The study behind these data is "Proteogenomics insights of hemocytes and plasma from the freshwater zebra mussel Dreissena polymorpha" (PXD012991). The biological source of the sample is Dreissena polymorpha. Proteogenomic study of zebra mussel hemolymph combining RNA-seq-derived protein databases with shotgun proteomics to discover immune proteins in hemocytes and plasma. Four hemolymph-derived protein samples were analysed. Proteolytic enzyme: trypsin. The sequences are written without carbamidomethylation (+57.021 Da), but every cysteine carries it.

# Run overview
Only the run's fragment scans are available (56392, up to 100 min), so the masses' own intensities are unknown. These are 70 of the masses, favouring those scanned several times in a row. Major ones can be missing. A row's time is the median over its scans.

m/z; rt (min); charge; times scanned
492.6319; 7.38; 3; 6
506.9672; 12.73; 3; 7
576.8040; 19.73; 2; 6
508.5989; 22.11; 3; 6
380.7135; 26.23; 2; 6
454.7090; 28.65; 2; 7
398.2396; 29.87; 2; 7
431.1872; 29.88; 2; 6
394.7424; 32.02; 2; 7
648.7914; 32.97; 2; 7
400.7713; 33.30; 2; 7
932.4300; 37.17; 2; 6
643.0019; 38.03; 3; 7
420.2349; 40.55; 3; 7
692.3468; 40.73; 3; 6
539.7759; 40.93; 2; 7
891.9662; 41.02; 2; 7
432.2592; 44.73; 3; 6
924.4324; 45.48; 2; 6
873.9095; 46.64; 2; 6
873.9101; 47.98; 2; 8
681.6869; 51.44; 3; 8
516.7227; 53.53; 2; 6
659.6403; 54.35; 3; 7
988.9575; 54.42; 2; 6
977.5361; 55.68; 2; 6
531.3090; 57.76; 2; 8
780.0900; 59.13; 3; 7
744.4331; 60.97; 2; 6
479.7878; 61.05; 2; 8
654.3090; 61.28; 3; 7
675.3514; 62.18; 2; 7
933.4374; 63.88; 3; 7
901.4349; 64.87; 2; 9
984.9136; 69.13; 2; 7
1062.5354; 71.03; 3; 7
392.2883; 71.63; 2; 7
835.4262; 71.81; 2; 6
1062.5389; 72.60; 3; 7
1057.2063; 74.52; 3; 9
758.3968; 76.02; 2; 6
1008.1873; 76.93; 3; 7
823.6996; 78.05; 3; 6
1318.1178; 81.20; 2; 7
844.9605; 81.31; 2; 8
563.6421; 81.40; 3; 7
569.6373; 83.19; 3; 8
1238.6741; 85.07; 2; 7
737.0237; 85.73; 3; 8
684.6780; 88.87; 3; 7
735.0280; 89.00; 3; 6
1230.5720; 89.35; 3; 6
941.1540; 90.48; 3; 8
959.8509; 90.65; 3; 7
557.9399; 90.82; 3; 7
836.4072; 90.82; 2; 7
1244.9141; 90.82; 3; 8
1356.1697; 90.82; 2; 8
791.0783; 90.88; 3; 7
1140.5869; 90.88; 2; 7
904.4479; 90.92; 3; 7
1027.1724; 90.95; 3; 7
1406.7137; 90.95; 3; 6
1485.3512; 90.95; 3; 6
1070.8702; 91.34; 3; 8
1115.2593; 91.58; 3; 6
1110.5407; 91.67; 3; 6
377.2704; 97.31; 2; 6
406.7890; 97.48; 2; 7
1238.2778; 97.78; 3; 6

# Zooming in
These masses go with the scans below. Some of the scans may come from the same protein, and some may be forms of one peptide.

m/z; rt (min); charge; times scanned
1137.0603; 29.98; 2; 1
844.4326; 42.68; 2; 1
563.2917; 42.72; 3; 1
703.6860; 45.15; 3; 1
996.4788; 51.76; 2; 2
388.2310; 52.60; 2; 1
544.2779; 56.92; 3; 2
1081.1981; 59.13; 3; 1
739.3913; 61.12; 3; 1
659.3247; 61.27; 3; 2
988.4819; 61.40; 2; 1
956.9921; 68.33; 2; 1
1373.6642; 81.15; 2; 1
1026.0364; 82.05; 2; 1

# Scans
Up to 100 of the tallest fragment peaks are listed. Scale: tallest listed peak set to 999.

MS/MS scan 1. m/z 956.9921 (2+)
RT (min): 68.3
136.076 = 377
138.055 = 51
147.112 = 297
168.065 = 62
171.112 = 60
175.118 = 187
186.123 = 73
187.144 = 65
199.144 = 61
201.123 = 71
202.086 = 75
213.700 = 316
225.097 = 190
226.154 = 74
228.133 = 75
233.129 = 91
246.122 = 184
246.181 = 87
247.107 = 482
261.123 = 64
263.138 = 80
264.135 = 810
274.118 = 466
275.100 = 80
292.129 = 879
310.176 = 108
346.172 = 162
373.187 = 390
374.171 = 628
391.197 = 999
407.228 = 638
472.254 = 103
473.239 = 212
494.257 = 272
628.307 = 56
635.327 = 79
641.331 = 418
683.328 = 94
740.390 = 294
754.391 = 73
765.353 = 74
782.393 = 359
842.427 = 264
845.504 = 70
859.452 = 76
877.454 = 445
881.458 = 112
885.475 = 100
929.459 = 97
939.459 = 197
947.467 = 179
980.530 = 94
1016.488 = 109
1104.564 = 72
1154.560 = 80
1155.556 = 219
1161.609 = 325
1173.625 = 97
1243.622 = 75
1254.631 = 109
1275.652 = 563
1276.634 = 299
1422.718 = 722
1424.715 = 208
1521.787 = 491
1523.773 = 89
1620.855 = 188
Rank 1: QYVVFNGNLHVFSPYK with an M+1 precursor
Chance of being right: 99%
Competing matches: none
Peaks accounted for:
* 136.076 = immonium Y
* 147.112 = y1
* 199.144 = VV internal
* 228.133 = NL internal
* 233.129 = PY-CO internal
* 261.123 = PY internal
* 263.138 = YV internal
* 264.135 = a2
* 274.118 = b2-H2O
* 275.100 = b2-NH3
* 292.129 = b2
* 310.176 = y2
* 373.187 = b3-H2O
* 374.171 = b3-NH3
* 391.197 = b3
* 407.228 = y3
* 472.254 = b4-H2O
* 473.239 = b4-NH3
* 494.257 = y4
* 641.331 = y5
* 740.390 = y6
* 859.452 = y7-H2O
* 877.454 = y7
* 1154.560 = b10-H2O
* 1155.556 = b10-NH3
* 1161.609 = y10
* 1254.631 = b11-NH3
* 1275.652 = y11
* 1422.718 = y12
* 1521.787 = y13
* 1620.855 = y14

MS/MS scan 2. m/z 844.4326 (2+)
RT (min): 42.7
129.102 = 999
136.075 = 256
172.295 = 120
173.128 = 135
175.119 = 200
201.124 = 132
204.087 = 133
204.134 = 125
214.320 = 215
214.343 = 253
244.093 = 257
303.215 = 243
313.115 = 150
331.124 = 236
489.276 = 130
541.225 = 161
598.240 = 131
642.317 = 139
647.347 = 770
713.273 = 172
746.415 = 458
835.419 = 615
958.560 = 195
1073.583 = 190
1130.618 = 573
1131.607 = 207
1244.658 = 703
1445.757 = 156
Rank 1: QDSINGDIVVSAADRK
Chance of being right: 99%
Competing matches: none
Peaks accounted for:
* 129.102 = y1-H2O
* 173.128 = SI-CO internal
* 201.124 = SI internal
* 244.093 = b2
* 303.215 = y2
* 313.115 = b3-H2O
* 331.124 = b3
* 489.276 = y4
* 541.225 = b5-NH3
* 598.240 = b6-NH3
* 647.347 = y6
* 713.273 = b7-NH3
* 746.415 = y7
* 835.419 = parent-H2O^2
* 958.560 = y9
* 1073.583 = y10
* 1130.618 = y11
* 1244.658 = y12

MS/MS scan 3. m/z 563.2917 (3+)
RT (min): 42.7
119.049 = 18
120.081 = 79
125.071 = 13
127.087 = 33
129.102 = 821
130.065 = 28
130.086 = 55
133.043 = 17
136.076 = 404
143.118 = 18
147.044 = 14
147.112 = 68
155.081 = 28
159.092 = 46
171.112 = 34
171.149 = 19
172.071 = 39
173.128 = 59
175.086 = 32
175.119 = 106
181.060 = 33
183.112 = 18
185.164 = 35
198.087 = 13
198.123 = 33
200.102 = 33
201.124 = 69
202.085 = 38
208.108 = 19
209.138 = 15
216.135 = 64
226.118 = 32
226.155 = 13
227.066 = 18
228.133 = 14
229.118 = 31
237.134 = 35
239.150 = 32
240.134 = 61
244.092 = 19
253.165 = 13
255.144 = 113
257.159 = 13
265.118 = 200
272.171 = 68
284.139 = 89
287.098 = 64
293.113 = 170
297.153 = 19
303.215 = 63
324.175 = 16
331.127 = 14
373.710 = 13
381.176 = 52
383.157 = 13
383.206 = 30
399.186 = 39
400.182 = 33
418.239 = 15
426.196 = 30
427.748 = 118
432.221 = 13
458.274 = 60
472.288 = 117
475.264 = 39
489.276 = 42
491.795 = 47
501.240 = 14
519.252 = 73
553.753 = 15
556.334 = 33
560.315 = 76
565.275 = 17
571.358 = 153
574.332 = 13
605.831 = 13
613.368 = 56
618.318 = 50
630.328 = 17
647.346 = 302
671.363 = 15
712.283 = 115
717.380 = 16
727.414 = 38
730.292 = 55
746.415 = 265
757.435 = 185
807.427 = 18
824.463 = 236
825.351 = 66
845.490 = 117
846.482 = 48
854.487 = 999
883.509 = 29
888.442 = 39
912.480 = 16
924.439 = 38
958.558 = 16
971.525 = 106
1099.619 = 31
The same neutral mass as scan 2, in a different charge state and at about the same time. Shared peaks include scan 2's b2, b3, y2, y4, y6, y7 and y9.
Rank 1: QDSINGDIVVSAADRK
Chance of being right: 99%
Competing matches: none
Peaks accounted for:
* 129.102 = y1-H2O
* 130.086 = y1-NH3
* 147.112 = y1
* 227.066 = b2-NH3
* 244.092 = b2
* 303.215 = y2
* 324.175 = y6^2
* 331.127 = b3
* 373.710 = y7^2
* 418.239 = y3
* 426.196 = b4-H2O
* 489.276 = y4
* 560.315 = y5
* 630.328 = y6-NH3
* 647.346 = y6
* 712.283 = b7-H2O
* 730.292 = b7
* 746.415 = y7
* 845.490 = y8
* 924.439 = b9-H2O
* 958.558 = y9

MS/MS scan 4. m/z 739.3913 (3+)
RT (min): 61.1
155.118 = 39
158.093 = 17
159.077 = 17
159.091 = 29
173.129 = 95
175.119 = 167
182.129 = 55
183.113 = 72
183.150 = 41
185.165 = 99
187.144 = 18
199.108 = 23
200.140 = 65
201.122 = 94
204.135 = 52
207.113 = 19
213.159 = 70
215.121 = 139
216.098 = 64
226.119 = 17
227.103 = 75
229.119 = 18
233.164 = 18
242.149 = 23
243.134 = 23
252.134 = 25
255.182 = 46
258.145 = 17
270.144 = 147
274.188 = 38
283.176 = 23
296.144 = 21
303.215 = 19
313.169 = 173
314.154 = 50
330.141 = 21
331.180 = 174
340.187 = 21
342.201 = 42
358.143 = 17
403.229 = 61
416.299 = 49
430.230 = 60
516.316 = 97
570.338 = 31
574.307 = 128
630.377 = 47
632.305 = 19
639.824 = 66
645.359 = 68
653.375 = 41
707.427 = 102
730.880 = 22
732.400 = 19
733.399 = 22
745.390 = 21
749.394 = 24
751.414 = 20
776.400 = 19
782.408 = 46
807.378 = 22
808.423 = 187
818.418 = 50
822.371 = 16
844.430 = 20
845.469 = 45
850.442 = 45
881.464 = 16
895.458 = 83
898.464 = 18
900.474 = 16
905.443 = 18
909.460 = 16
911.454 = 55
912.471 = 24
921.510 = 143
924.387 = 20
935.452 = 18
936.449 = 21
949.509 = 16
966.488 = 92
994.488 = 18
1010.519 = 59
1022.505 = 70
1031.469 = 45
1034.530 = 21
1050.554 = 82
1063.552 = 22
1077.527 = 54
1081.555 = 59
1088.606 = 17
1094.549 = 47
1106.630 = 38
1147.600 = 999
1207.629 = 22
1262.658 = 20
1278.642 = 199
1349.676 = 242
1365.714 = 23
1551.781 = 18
Rank 1: VIEVSHWGNIAVEEHIEVR
Chance of being right: 90%
Competing matches: none
Peaks accounted for:
* 158.093 = y1-NH3
* 159.091 = immonium W
* 175.119 = y1
* 185.165 = a2
* 213.159 = b2
* 274.188 = y2
* 342.201 = b3
* 403.229 = y3
* 516.316 = y4
* 653.375 = y5
* 776.400 = y13^2
* 782.408 = y6
* 898.464 = b16-H2O^2
* 911.454 = y7
* 1010.519 = y8
* 1022.505 = b9
* 1063.552 = y9-H2O
* 1081.555 = y9
* 1365.714 = y12
* 1551.781 = y13

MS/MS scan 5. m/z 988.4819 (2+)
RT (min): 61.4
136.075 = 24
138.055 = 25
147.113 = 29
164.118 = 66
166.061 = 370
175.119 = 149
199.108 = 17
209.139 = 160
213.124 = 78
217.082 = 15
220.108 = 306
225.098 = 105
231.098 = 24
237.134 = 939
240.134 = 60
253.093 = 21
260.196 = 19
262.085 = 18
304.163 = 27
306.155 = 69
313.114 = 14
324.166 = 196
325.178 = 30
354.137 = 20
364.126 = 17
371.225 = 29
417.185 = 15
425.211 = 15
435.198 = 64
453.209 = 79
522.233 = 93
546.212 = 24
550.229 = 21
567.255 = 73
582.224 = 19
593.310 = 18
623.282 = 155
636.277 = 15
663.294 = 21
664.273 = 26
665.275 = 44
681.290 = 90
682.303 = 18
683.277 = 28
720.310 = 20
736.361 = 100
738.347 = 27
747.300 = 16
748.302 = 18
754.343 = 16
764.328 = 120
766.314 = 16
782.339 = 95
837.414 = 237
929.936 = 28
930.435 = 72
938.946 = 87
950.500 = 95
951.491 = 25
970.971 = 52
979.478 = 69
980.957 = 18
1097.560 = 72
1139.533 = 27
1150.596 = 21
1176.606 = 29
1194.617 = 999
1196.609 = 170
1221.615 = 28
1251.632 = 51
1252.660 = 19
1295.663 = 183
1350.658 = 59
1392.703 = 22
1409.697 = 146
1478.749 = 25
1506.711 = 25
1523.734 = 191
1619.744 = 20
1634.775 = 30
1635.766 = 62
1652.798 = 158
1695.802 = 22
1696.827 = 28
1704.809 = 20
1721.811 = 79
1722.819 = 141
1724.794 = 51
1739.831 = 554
Rank 1: VHSENNTPFLTITSMER
Chance of being right: 99%
Competing matches: none
Peaks accounted for:
* 175.119 = y1
* 199.108 = TP internal
* 209.139 = a2
* 217.082 = SE internal
* 225.098 = HS internal
* 237.134 = b2
* 304.163 = y2
* 306.155 = b3-H2O
* 324.166 = b3
* 354.137 = HSE internal
* 417.185 = y3-H2O
* 425.211 = a4
* 435.198 = y3
* 453.209 = b4
* 522.233 = y4
* 550.229 = b5-NH3
* 567.255 = b5
* 623.282 = y5
* 663.294 = b6-H2O
* 664.273 = b6-NH3
* 681.290 = b6
* 736.361 = y6
* 754.343 = a7
* 764.328 = b7-H2O
* 782.339 = b7
* 837.414 = y7
* 929.936 = y16-H2O^2
* 930.435 = y16-NH3^2
* 938.946 = y16^2
* 950.500 = y8
* 979.478 = parent-H2O^2
* 1097.560 = y9
* 1139.533 = b10
* 1176.606 = y10-H2O
* 1194.617 = y10
* 1295.663 = y11
* 1392.703 = y12-NH3
* 1409.697 = y12
* 1506.711 = y13-NH3
* 1523.734 = y13
* 1634.775 = y14-H2O
* 1635.766 = y14-NH3
* 1652.798 = y14
* 1721.811 = y15-H2O
* 1722.819 = y15-NH3
* 1739.831 = y15

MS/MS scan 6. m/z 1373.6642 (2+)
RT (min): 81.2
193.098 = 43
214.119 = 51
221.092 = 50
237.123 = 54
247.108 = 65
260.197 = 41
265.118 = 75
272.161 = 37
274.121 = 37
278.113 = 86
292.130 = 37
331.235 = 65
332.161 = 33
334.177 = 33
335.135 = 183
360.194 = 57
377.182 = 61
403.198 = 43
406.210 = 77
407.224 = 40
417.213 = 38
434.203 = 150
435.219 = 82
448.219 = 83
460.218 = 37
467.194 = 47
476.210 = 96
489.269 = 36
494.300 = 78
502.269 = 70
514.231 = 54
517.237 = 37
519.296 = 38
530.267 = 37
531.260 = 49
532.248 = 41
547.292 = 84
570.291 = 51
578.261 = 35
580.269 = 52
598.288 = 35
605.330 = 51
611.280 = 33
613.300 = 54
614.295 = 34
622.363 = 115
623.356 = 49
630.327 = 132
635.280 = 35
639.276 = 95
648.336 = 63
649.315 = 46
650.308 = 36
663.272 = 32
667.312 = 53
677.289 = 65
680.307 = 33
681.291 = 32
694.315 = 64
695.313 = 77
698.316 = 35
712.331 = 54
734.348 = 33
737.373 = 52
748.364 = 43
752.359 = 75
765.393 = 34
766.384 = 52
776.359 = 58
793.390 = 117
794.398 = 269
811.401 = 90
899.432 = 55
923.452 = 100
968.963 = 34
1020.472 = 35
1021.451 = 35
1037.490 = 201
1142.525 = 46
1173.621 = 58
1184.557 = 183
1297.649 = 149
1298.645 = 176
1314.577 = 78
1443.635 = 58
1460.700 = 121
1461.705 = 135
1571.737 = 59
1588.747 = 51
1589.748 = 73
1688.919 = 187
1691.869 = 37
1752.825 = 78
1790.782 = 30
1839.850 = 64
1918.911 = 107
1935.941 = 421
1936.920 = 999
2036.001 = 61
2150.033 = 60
Rank 1: YTIGYNVPSYQYLFNEGDQYALK
Chance of being right: 90%
Competing matches: none
Peaks accounted for:
* 237.123 = a2
* 247.108 = b2-H2O
* 260.197 = y2
* 265.118 = b2
* 272.161 = TIG internal
* 331.235 = y3
* 334.177 = IGY internal
* 335.135 = GYN internal
* 360.194 = b3-H2O
* 377.182 = YNV internal
* 417.213 = b4-H2O
* 434.203 = GYNV internal
* 435.219 = b4
* 448.219 = IGYN internal
* 476.210 = PSYQ internal
* 494.300 = y4
* 570.291 = a5
* 580.269 = b5-H2O
* 598.288 = b5
* 605.330 = y5-NH3
* 622.363 = y5
* 639.276 = PSYQY internal
* 649.315 = y11^2
* 694.315 = b6-H2O
* 695.313 = b6-NH3
* 712.331 = b6
* 737.373 = y6
* 752.359 = PSYQYL internal
* 793.390 = b7-H2O
* 794.398 = y7
* 811.401 = b7
* 923.452 = y8
* 1020.472 = y9-NH3
* 1037.490 = y9
* 1184.557 = y10
* 1297.649 = y11
* 1298.645 = y11 iso1
* 1460.700 = y12
* 1461.705 = y12 iso1
* 1571.737 = y13-NH3
* 1588.747 = y13
* 1589.748 = y13 iso1
* 1918.911 = y16-NH3
* 1935.941 = y16

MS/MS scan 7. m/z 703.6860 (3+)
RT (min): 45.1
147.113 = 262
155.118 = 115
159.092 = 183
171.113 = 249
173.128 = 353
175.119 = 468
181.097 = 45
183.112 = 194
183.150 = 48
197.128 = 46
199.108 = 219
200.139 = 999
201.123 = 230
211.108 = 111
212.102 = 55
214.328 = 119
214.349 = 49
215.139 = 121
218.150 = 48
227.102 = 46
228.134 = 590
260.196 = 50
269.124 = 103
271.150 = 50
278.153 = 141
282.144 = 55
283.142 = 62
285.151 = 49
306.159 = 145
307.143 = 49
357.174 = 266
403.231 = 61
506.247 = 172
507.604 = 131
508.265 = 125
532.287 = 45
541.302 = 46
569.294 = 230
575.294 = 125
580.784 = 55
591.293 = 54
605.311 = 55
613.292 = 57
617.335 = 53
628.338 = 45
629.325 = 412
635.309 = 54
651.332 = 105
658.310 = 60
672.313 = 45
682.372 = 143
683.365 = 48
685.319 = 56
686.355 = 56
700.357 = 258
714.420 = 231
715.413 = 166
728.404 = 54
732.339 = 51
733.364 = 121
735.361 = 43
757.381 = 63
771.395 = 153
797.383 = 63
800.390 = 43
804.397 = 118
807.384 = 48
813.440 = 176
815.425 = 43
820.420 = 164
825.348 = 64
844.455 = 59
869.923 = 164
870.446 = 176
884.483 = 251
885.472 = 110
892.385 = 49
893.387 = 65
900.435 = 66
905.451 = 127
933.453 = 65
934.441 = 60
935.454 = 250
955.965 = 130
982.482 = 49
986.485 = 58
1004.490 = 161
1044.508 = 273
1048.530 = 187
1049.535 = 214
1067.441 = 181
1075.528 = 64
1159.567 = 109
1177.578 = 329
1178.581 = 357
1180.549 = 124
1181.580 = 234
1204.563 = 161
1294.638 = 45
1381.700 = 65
Rank 1: TPTAGAQTSLHCALAPEVER
Chance of being right: 99%
Competing matches: none
Peaks accounted for:
* 171.113 = a2
* 175.119 = y1
* 181.097 = b2-H2O
* 199.108 = b2
* 282.144 = b3-H2O
* 306.159 = y5-H2O^2
* 403.231 = y3
* 591.293 = y10^2
* 613.292 = b12^2
* 629.325 = y5
* 700.357 = y6
* 732.339 = b15-NH3^2
* 733.364 = y13-NH3^2
* 797.383 = b9-H2O
* 813.440 = y7
* 869.923 = y16^2
* 884.483 = y8
* 905.451 = y17^2
* 955.965 = y18^2
* 1004.490 = y19^2
* 1044.508 = y9
* 1181.580 = y10
* 1294.638 = y11
* 1381.700 = y12

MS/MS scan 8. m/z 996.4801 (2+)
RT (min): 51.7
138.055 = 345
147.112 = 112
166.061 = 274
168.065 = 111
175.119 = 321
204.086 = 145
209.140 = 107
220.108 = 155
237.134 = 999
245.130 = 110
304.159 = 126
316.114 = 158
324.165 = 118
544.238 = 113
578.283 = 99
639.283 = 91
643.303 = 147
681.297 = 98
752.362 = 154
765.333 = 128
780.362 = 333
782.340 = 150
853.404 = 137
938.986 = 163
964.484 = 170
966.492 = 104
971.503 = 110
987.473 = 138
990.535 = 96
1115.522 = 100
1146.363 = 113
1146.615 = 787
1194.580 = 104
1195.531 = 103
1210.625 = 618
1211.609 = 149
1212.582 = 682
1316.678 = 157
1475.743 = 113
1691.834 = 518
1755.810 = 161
Against scan 5, the neutral mass is about 16.00 Da heavier. The peaks in common include that scan's b2, b3, b6, b7, y1 and y2. Shifted by that mass: that scan's y5 to 639.283, y6 to 752.362, y7 to 853.404, y8 to 966.492, y10 to 1210.625.
Rank 1: VHSENNTPFLTITSM(+15.99)ER
Chance of being right: 99%
Competing matches: none
Peaks accounted for:
* 175.119 = y1
* 209.140 = a2
* 237.134 = b2
* 304.159 = y2
* 324.165 = b3
* 639.283 = y5
* 681.297 = b6
* 752.362 = y6
* 782.340 = b7
* 853.404 = y7
* 964.484 = parent-CH4SO^2
* 966.492 = y8
* 987.473 = parent-H2O^2
* 1146.615 = y10-CH4SO
* 1210.625 = y10
* 1475.743 = y13-CH4SO
* 1755.810 = y15

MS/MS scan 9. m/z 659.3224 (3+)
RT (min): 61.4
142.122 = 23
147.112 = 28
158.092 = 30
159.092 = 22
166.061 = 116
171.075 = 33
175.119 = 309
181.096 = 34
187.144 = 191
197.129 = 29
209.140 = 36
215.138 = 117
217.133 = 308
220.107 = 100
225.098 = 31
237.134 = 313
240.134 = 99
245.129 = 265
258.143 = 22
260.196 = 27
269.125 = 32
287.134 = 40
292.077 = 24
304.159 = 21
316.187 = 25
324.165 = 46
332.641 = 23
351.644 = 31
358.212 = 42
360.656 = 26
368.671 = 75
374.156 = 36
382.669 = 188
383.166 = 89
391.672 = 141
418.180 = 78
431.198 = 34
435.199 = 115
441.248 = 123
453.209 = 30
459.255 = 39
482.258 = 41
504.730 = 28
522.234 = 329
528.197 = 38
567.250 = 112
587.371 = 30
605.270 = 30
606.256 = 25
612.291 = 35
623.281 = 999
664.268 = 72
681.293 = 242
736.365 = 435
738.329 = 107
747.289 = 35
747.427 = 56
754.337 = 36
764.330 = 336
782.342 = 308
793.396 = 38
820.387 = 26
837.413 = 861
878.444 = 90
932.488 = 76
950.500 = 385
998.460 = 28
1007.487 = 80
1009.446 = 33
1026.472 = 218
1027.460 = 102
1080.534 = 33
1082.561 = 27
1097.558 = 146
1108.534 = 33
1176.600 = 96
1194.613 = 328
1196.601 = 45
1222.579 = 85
Same neutral mass as scan 5, in a different charge state and at about the same time. The peaks in common include that scan's y3, y4, y5, y6, y7, y8, y9 and y10.
Rank 1: VHSENNTPFLTITSMER
Chance of being right: 99%
Competing matches: none
Peaks accounted for:
* 158.092 = y1-NH3
* 175.119 = y1
* 187.144 = LT-CO internal
* 197.129 = LT-H2O internal
* 209.140 = a2
* 215.138 = LT internal
* 217.133 = PF-CO internal
* 225.098 = HS internal
* 237.134 = b2
* 245.129 = PF internal
* 287.134 = y2-NH3
* 304.159 = y2
* 316.187 = TIT internal
* 324.165 = b3
* 332.641 = b6-NH3^2
* 358.212 = PFL internal
* 382.669 = b7-H2O^2
* 383.166 = b7-NH3^2
* 391.672 = b7^2
* 431.198 = b8-H2O^2
* 435.199 = y3
* 453.209 = b4
* 459.255 = TPFL internal
* 504.730 = b9-H2O^2
* 522.234 = y4
* 567.250 = b5
* 605.270 = y5-H2O
* 606.256 = y5-NH3
* 612.291 = b11-NH3^2
* 623.281 = y5
* 664.268 = b6-NH3
* 681.293 = b6
* 736.365 = y6
* 764.330 = b7-H2O
* 782.342 = b7
* 820.387 = y7-NH3
* 837.413 = y7
* 932.488 = y8-H2O
* 950.500 = y8
* 998.460 = a9
* 1009.446 = b9-NH3
* 1026.472 = b9
* 1080.534 = y9-NH3
* 1097.558 = y9
* 1176.600 = y10-H2O
* 1194.613 = y10
* 1222.579 = b11-H2O

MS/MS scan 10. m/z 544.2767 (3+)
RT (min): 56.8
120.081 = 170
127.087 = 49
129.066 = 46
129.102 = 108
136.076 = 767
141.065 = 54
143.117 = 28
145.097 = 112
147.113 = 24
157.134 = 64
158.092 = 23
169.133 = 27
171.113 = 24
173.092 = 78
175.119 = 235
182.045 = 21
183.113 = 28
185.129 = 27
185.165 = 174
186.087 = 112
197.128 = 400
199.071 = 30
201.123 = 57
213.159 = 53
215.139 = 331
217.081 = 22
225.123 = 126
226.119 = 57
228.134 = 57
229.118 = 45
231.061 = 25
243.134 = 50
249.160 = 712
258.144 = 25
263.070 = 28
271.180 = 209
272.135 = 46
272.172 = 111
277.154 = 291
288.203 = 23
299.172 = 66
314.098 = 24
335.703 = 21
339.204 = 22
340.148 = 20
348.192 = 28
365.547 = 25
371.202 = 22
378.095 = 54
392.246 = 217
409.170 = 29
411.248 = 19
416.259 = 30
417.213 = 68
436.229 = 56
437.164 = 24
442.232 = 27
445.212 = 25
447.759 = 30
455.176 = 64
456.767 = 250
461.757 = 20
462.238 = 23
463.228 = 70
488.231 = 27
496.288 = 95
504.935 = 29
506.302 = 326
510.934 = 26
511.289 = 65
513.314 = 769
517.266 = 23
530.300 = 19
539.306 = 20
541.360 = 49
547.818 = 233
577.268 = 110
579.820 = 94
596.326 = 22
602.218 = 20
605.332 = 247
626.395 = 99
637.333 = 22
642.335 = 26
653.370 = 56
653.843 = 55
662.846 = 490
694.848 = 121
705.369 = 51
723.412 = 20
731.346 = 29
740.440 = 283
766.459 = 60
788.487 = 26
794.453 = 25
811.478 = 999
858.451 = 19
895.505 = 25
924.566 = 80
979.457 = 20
Rank 1: ELDDM(+15.99)VELELRPR
Chance of being right: 99%
Competing matches: none
Peaks accounted for:
* 158.092 = y1-NH3
* 175.119 = y1
* 215.139 = a2
* 225.123 = b2-H2O
* 243.134 = b2
* 271.180 = y4^2
* 272.172 = y2
* 335.703 = y5^2
* 340.148 = b3-H2O
* 378.095 = DDM(+15.99) internal
* 392.246 = y6^2
* 411.248 = y3-NH3
* 447.759 = y7-H2O^2
* 455.176 = b4-H2O
* 456.767 = y7^2
* 496.288 = ELRP internal
* 506.302 = y8^2
* 541.360 = y4
* 547.818 = y9-CH4SO^2
* 579.820 = y9^2
* 602.218 = b5-H2O
* 605.332 = y10-CH4SO^2
* 637.333 = y10^2
* 653.370 = y5-NH3
* 662.846 = y11-CH4SO^2
* 694.848 = y11^2
* 766.459 = y6-NH3
* 895.505 = y7-NH3
Further peaks fit a co-eluting peptide: YLANIPQIR, 2+, precursor 544.32. Ions: b2 277.154, y2 288.203, b3 348.192, y3 416.259, b4 462.238, y4 513.314, y5 626.395, y6 740.440, y7 811.478, y8 924.566

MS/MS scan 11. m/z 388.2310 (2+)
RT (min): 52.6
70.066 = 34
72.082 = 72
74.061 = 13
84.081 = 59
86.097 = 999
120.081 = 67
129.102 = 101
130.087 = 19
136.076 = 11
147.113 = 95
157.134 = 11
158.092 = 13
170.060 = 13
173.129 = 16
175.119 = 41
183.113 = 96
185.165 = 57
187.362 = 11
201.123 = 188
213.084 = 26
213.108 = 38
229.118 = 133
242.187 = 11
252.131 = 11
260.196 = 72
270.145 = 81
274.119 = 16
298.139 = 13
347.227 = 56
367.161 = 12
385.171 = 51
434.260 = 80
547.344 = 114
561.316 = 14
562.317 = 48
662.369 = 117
Rank 1: LDLSSLK
Chance of being right: 95%
Competing matches: none
Peaks accounted for:
* 84.081 = immonium K-NH3
* 86.097 = immonium L/I
* 129.102 = y1-H2O
* 130.087 = y1-NH3
* 147.113 = y1
* 201.123 = a2
* 229.118 = b2
* 242.187 = y2-H2O
* 260.196 = y2
* 347.227 = y3
* 434.260 = y4
* 547.344 = y5
* 662.369 = y6

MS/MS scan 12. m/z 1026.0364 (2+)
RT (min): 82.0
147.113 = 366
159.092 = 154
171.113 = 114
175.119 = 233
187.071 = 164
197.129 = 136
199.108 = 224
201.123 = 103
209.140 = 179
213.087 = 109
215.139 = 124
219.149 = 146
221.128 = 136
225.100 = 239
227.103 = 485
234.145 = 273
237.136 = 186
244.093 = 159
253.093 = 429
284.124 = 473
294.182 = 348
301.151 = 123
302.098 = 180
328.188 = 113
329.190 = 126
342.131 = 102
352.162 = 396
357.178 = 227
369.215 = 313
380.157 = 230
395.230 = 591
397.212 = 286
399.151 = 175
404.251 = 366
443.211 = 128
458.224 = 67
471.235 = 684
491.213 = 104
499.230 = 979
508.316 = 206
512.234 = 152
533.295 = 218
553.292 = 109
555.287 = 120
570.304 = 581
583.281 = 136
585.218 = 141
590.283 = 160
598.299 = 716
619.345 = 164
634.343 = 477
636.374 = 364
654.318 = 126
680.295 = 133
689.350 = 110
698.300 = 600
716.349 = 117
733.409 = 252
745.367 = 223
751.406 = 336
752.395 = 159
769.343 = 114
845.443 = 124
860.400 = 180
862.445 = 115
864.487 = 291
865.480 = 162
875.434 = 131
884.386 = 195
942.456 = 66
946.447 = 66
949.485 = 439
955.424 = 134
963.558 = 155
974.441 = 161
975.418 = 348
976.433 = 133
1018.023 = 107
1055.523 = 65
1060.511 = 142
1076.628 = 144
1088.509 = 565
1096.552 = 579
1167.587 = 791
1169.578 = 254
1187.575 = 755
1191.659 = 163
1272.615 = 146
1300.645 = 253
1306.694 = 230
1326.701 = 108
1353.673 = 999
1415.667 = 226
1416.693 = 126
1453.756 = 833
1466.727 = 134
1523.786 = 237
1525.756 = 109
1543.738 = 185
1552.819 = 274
Rank 1: FVDHVFDDLVIDQITFK
Chance of being right: 90%
Competing matches: none
Peaks accounted for:
* 147.113 = y1
* 219.149 = a2
* 294.182 = y2
* 328.188 = DLV internal
* 352.162 = VDH internal
* 357.178 = IDQ internal
* 395.230 = y3
* 443.211 = DDLV internal
* 458.224 = DQIT internal
* 471.235 = a4
* 491.213 = FDDL internal
* 499.230 = b4
* 508.316 = y4
* 570.304 = a5
* 598.299 = b5
* 619.345 = y5-NH3
* 636.374 = y5
* 745.367 = b6
* 751.406 = y6
* 845.443 = y14^2
* 860.400 = b7
* 864.487 = y7
* 963.558 = y8
* 975.418 = b8
* 1060.511 = a9
* 1076.628 = y9
* 1088.509 = b9
* 1169.578 = b10-H2O
* 1187.575 = b10
* 1191.659 = y10
* 1300.645 = b11
* 1306.694 = y11
* 1415.667 = b12
* 1453.756 = y12
* 1525.756 = b13-H2O
* 1543.738 = b13
* 1552.819 = y13

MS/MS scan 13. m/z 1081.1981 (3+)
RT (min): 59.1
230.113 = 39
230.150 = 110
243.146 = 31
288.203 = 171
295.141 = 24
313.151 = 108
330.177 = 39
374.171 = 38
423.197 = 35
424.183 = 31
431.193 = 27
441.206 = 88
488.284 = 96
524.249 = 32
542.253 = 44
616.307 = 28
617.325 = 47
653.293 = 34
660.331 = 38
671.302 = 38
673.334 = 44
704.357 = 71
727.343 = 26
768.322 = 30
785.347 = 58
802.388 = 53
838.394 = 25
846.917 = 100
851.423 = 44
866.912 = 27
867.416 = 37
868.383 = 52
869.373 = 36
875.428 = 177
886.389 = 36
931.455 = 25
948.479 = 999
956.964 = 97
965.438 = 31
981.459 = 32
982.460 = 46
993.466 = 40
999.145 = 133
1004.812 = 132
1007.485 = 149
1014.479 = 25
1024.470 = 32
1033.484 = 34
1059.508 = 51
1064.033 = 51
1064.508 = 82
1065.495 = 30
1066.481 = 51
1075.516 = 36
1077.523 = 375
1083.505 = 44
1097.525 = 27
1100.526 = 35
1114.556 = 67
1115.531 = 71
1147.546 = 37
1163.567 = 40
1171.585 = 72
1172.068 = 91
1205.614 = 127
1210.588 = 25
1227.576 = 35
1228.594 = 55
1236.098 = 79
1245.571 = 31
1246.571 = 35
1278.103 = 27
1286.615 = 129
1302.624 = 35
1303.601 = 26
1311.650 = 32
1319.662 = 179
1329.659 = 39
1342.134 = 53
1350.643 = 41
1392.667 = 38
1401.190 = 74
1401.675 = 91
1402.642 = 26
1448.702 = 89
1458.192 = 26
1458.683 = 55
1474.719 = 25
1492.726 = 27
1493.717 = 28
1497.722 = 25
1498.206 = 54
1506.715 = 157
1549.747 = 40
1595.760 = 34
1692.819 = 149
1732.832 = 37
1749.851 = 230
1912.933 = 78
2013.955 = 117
Rank 1: TKPNTQTENTITYGPFENKEPFSEAELR
Chance of being right: 99%
Competing matches: none
Peaks accounted for:
* 230.113 = TQ internal
* 230.150 = b2
* 243.146 = NK internal
* 288.203 = y2
* 295.141 = PNT-H2O internal
* 313.151 = PNT internal
* 374.171 = PFE internal
* 431.193 = GPFE internal
* 441.206 = PNTQ internal
* 488.284 = y4
* 542.253 = PNTQT internal
* 616.307 = PFENK internal
* 617.325 = y5
* 660.331 = y11^2
* 671.302 = PNTQTE internal
* 704.357 = y6
* 838.394 = y14-NH3^2
* 846.917 = y14^2
* 851.423 = y7
* 866.912 = y15-NH3^2
* 867.416 = y15-NH3^2 iso1
* 875.428 = y15^2
* 931.455 = y8-NH3
* 948.479 = y8
* 956.964 = y16^2
* 1004.812 = y26^3
* 1007.485 = y17^2
* 1014.479 = b9
* 1059.508 = y9-H2O
* 1064.033 = y18^2
* 1075.516 = parent-NH3^3
* 1077.523 = y9
* 1097.525 = b10-H2O
* 1114.556 = y19^2
* 1115.531 = b10
* 1147.546 = b20^2
* 1171.585 = y20^2
* 1205.614 = y10
* 1210.588 = b11-H2O
* 1227.576 = y21-NH3^2
* 1236.098 = y21^2
* 1278.103 = y22-NH3^2
* 1286.615 = y22^2
* 1302.624 = y11-NH3
* 1311.650 = b12-H2O
* 1319.662 = y11
* 1329.659 = b12
* 1342.134 = y23-NH3^2
* 1350.643 = y23^2
* 1392.667 = y24-NH3^2
* 1448.702 = y12
* 1458.192 = y25^2
* 1458.683 = y25^2 iso1
* 1474.719 = b13-H2O
* 1492.726 = b13
* 1493.717 = b13 iso1
* 1497.722 = y26-H2O^2
* 1498.206 = y26-NH3^2
* 1506.715 = y26^2
* 1549.747 = b14
* 1595.760 = y13
* 1692.819 = y14
* 1732.832 = y15-NH3
* 1749.851 = y15
* 1912.933 = y16
* 2013.955 = y17

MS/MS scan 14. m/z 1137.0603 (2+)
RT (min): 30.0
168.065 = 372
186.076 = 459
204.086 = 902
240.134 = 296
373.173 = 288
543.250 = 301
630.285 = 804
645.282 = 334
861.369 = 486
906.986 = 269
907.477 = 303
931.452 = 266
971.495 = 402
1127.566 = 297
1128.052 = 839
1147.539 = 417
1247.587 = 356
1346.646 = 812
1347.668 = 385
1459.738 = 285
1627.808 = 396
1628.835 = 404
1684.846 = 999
Rank 1: ASGDEKGPALTVSQTTVSGHSDK with an M+1 precursor
Chance of being right: 90%
Competing matches: none
Peaks accounted for:
* 373.173 = DEK internal
* 543.250 = y5
* 630.285 = y6
* 645.282 = b7
* 906.986 = y18^2
* 931.452 = y9
* 971.495 = y19^2
* 1127.566 = parent-H2O^2
* 1128.052 = parent-NH3^2
* 1346.646 = y13
* 1459.738 = y14
* 1627.808 = y16
* 1684.846 = y17

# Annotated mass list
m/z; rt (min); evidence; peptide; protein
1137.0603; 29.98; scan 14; ASGDEKGPALTVSQTTVSGHSDK with an M+1 precursor; Dolichyl-diphosphooligosaccharide--protein glycosyltransferase subunit 1 (A0A9D4MRV9)
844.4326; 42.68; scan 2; QDSINGDIVVSAADRK; Dolichyl-diphosphooligosaccharide--protein glycosyltransferase subunit 1 (A0A9D4MRV9)
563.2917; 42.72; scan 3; QDSINGDIVVSAADRK; Dolichyl-diphosphooligosaccharide--protein glycosyltransferase subunit 1 (A0A9D4MRV9)
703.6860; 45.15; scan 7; TPTAGAQTSLHCALAPEVER; Uncharacterized protein (A0A9D4LBE4)
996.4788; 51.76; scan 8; VHSENNTPFLTITSM(+15.99)ER; Dolichyl-diphosphooligosaccharide--protein glycosyltransferase subunit 1 (A0A9D4MRV9)
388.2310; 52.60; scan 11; LDLSSLK; Uncharacterized protein (A0A9D4LBE4)
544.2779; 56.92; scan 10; ELDDM(+15.99)VELELRPR; Dolichyl-diphosphooligosaccharide--protein glycosyltransferase subunit 1 (A0A9D4MRV9)
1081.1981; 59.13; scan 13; TKPNTQTENTITYGPFENKEPFSEAELR; Dolichyl-diphosphooligosaccharide--protein glycosyltransferase subunit 1 (A0A9D4MRV9)
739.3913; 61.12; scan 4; VIEVSHWGNIAVEEHIEVR; Dolichyl-diphosphooligosaccharide--protein glycosyltransferase subunit 1 (A0A9D4MRV9)
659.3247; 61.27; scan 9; VHSENNTPFLTITSMER; Dolichyl-diphosphooligosaccharide--protein glycosyltransferase subunit 1 (A0A9D4MRV9)
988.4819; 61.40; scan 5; VHSENNTPFLTITSMER; Dolichyl-diphosphooligosaccharide--protein glycosyltransferase subunit 1 (A0A9D4MRV9)
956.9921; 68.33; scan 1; QYVVFNGNLHVFSPYK with an M+1 precursor; Dolichyl-diphosphooligosaccharide--protein glycosyltransferase subunit 1 (A0A9D4MRV9)
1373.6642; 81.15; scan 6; YTIGYNVPSYQYLFNEGDQYALK; Dolichyl-diphosphooligosaccharide--protein glycosyltransferase subunit 1 (A0A9D4MRV9)
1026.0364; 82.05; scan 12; FVDHVFDDLVIDQITFK; Dolichyl-diphosphooligosaccharide--protein glycosyltransferase subunit 1 (A0A9D4MRV9)

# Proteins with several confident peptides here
- Scans 1, 2, 3, 4, 5, 6, 8, 9, 10, 12, 13 and 14: 9 peptides of Dolichyl-diphosphooligosaccharide--protein glycosyltransferase subunit 1 (DPMN_005286, A0A9D4MRV9). These scans cover residues 24-39, 87-109, 151-166, 187-250, 305-317, 328-350 and 353-369 of its 606 residues.
- Scans 7 and 11: 2 peptides of Uncharacterized protein (DPMN_097596, A0A9D4LBE4). These scans cover residues 110-116 and 280-299 of its 338 residues.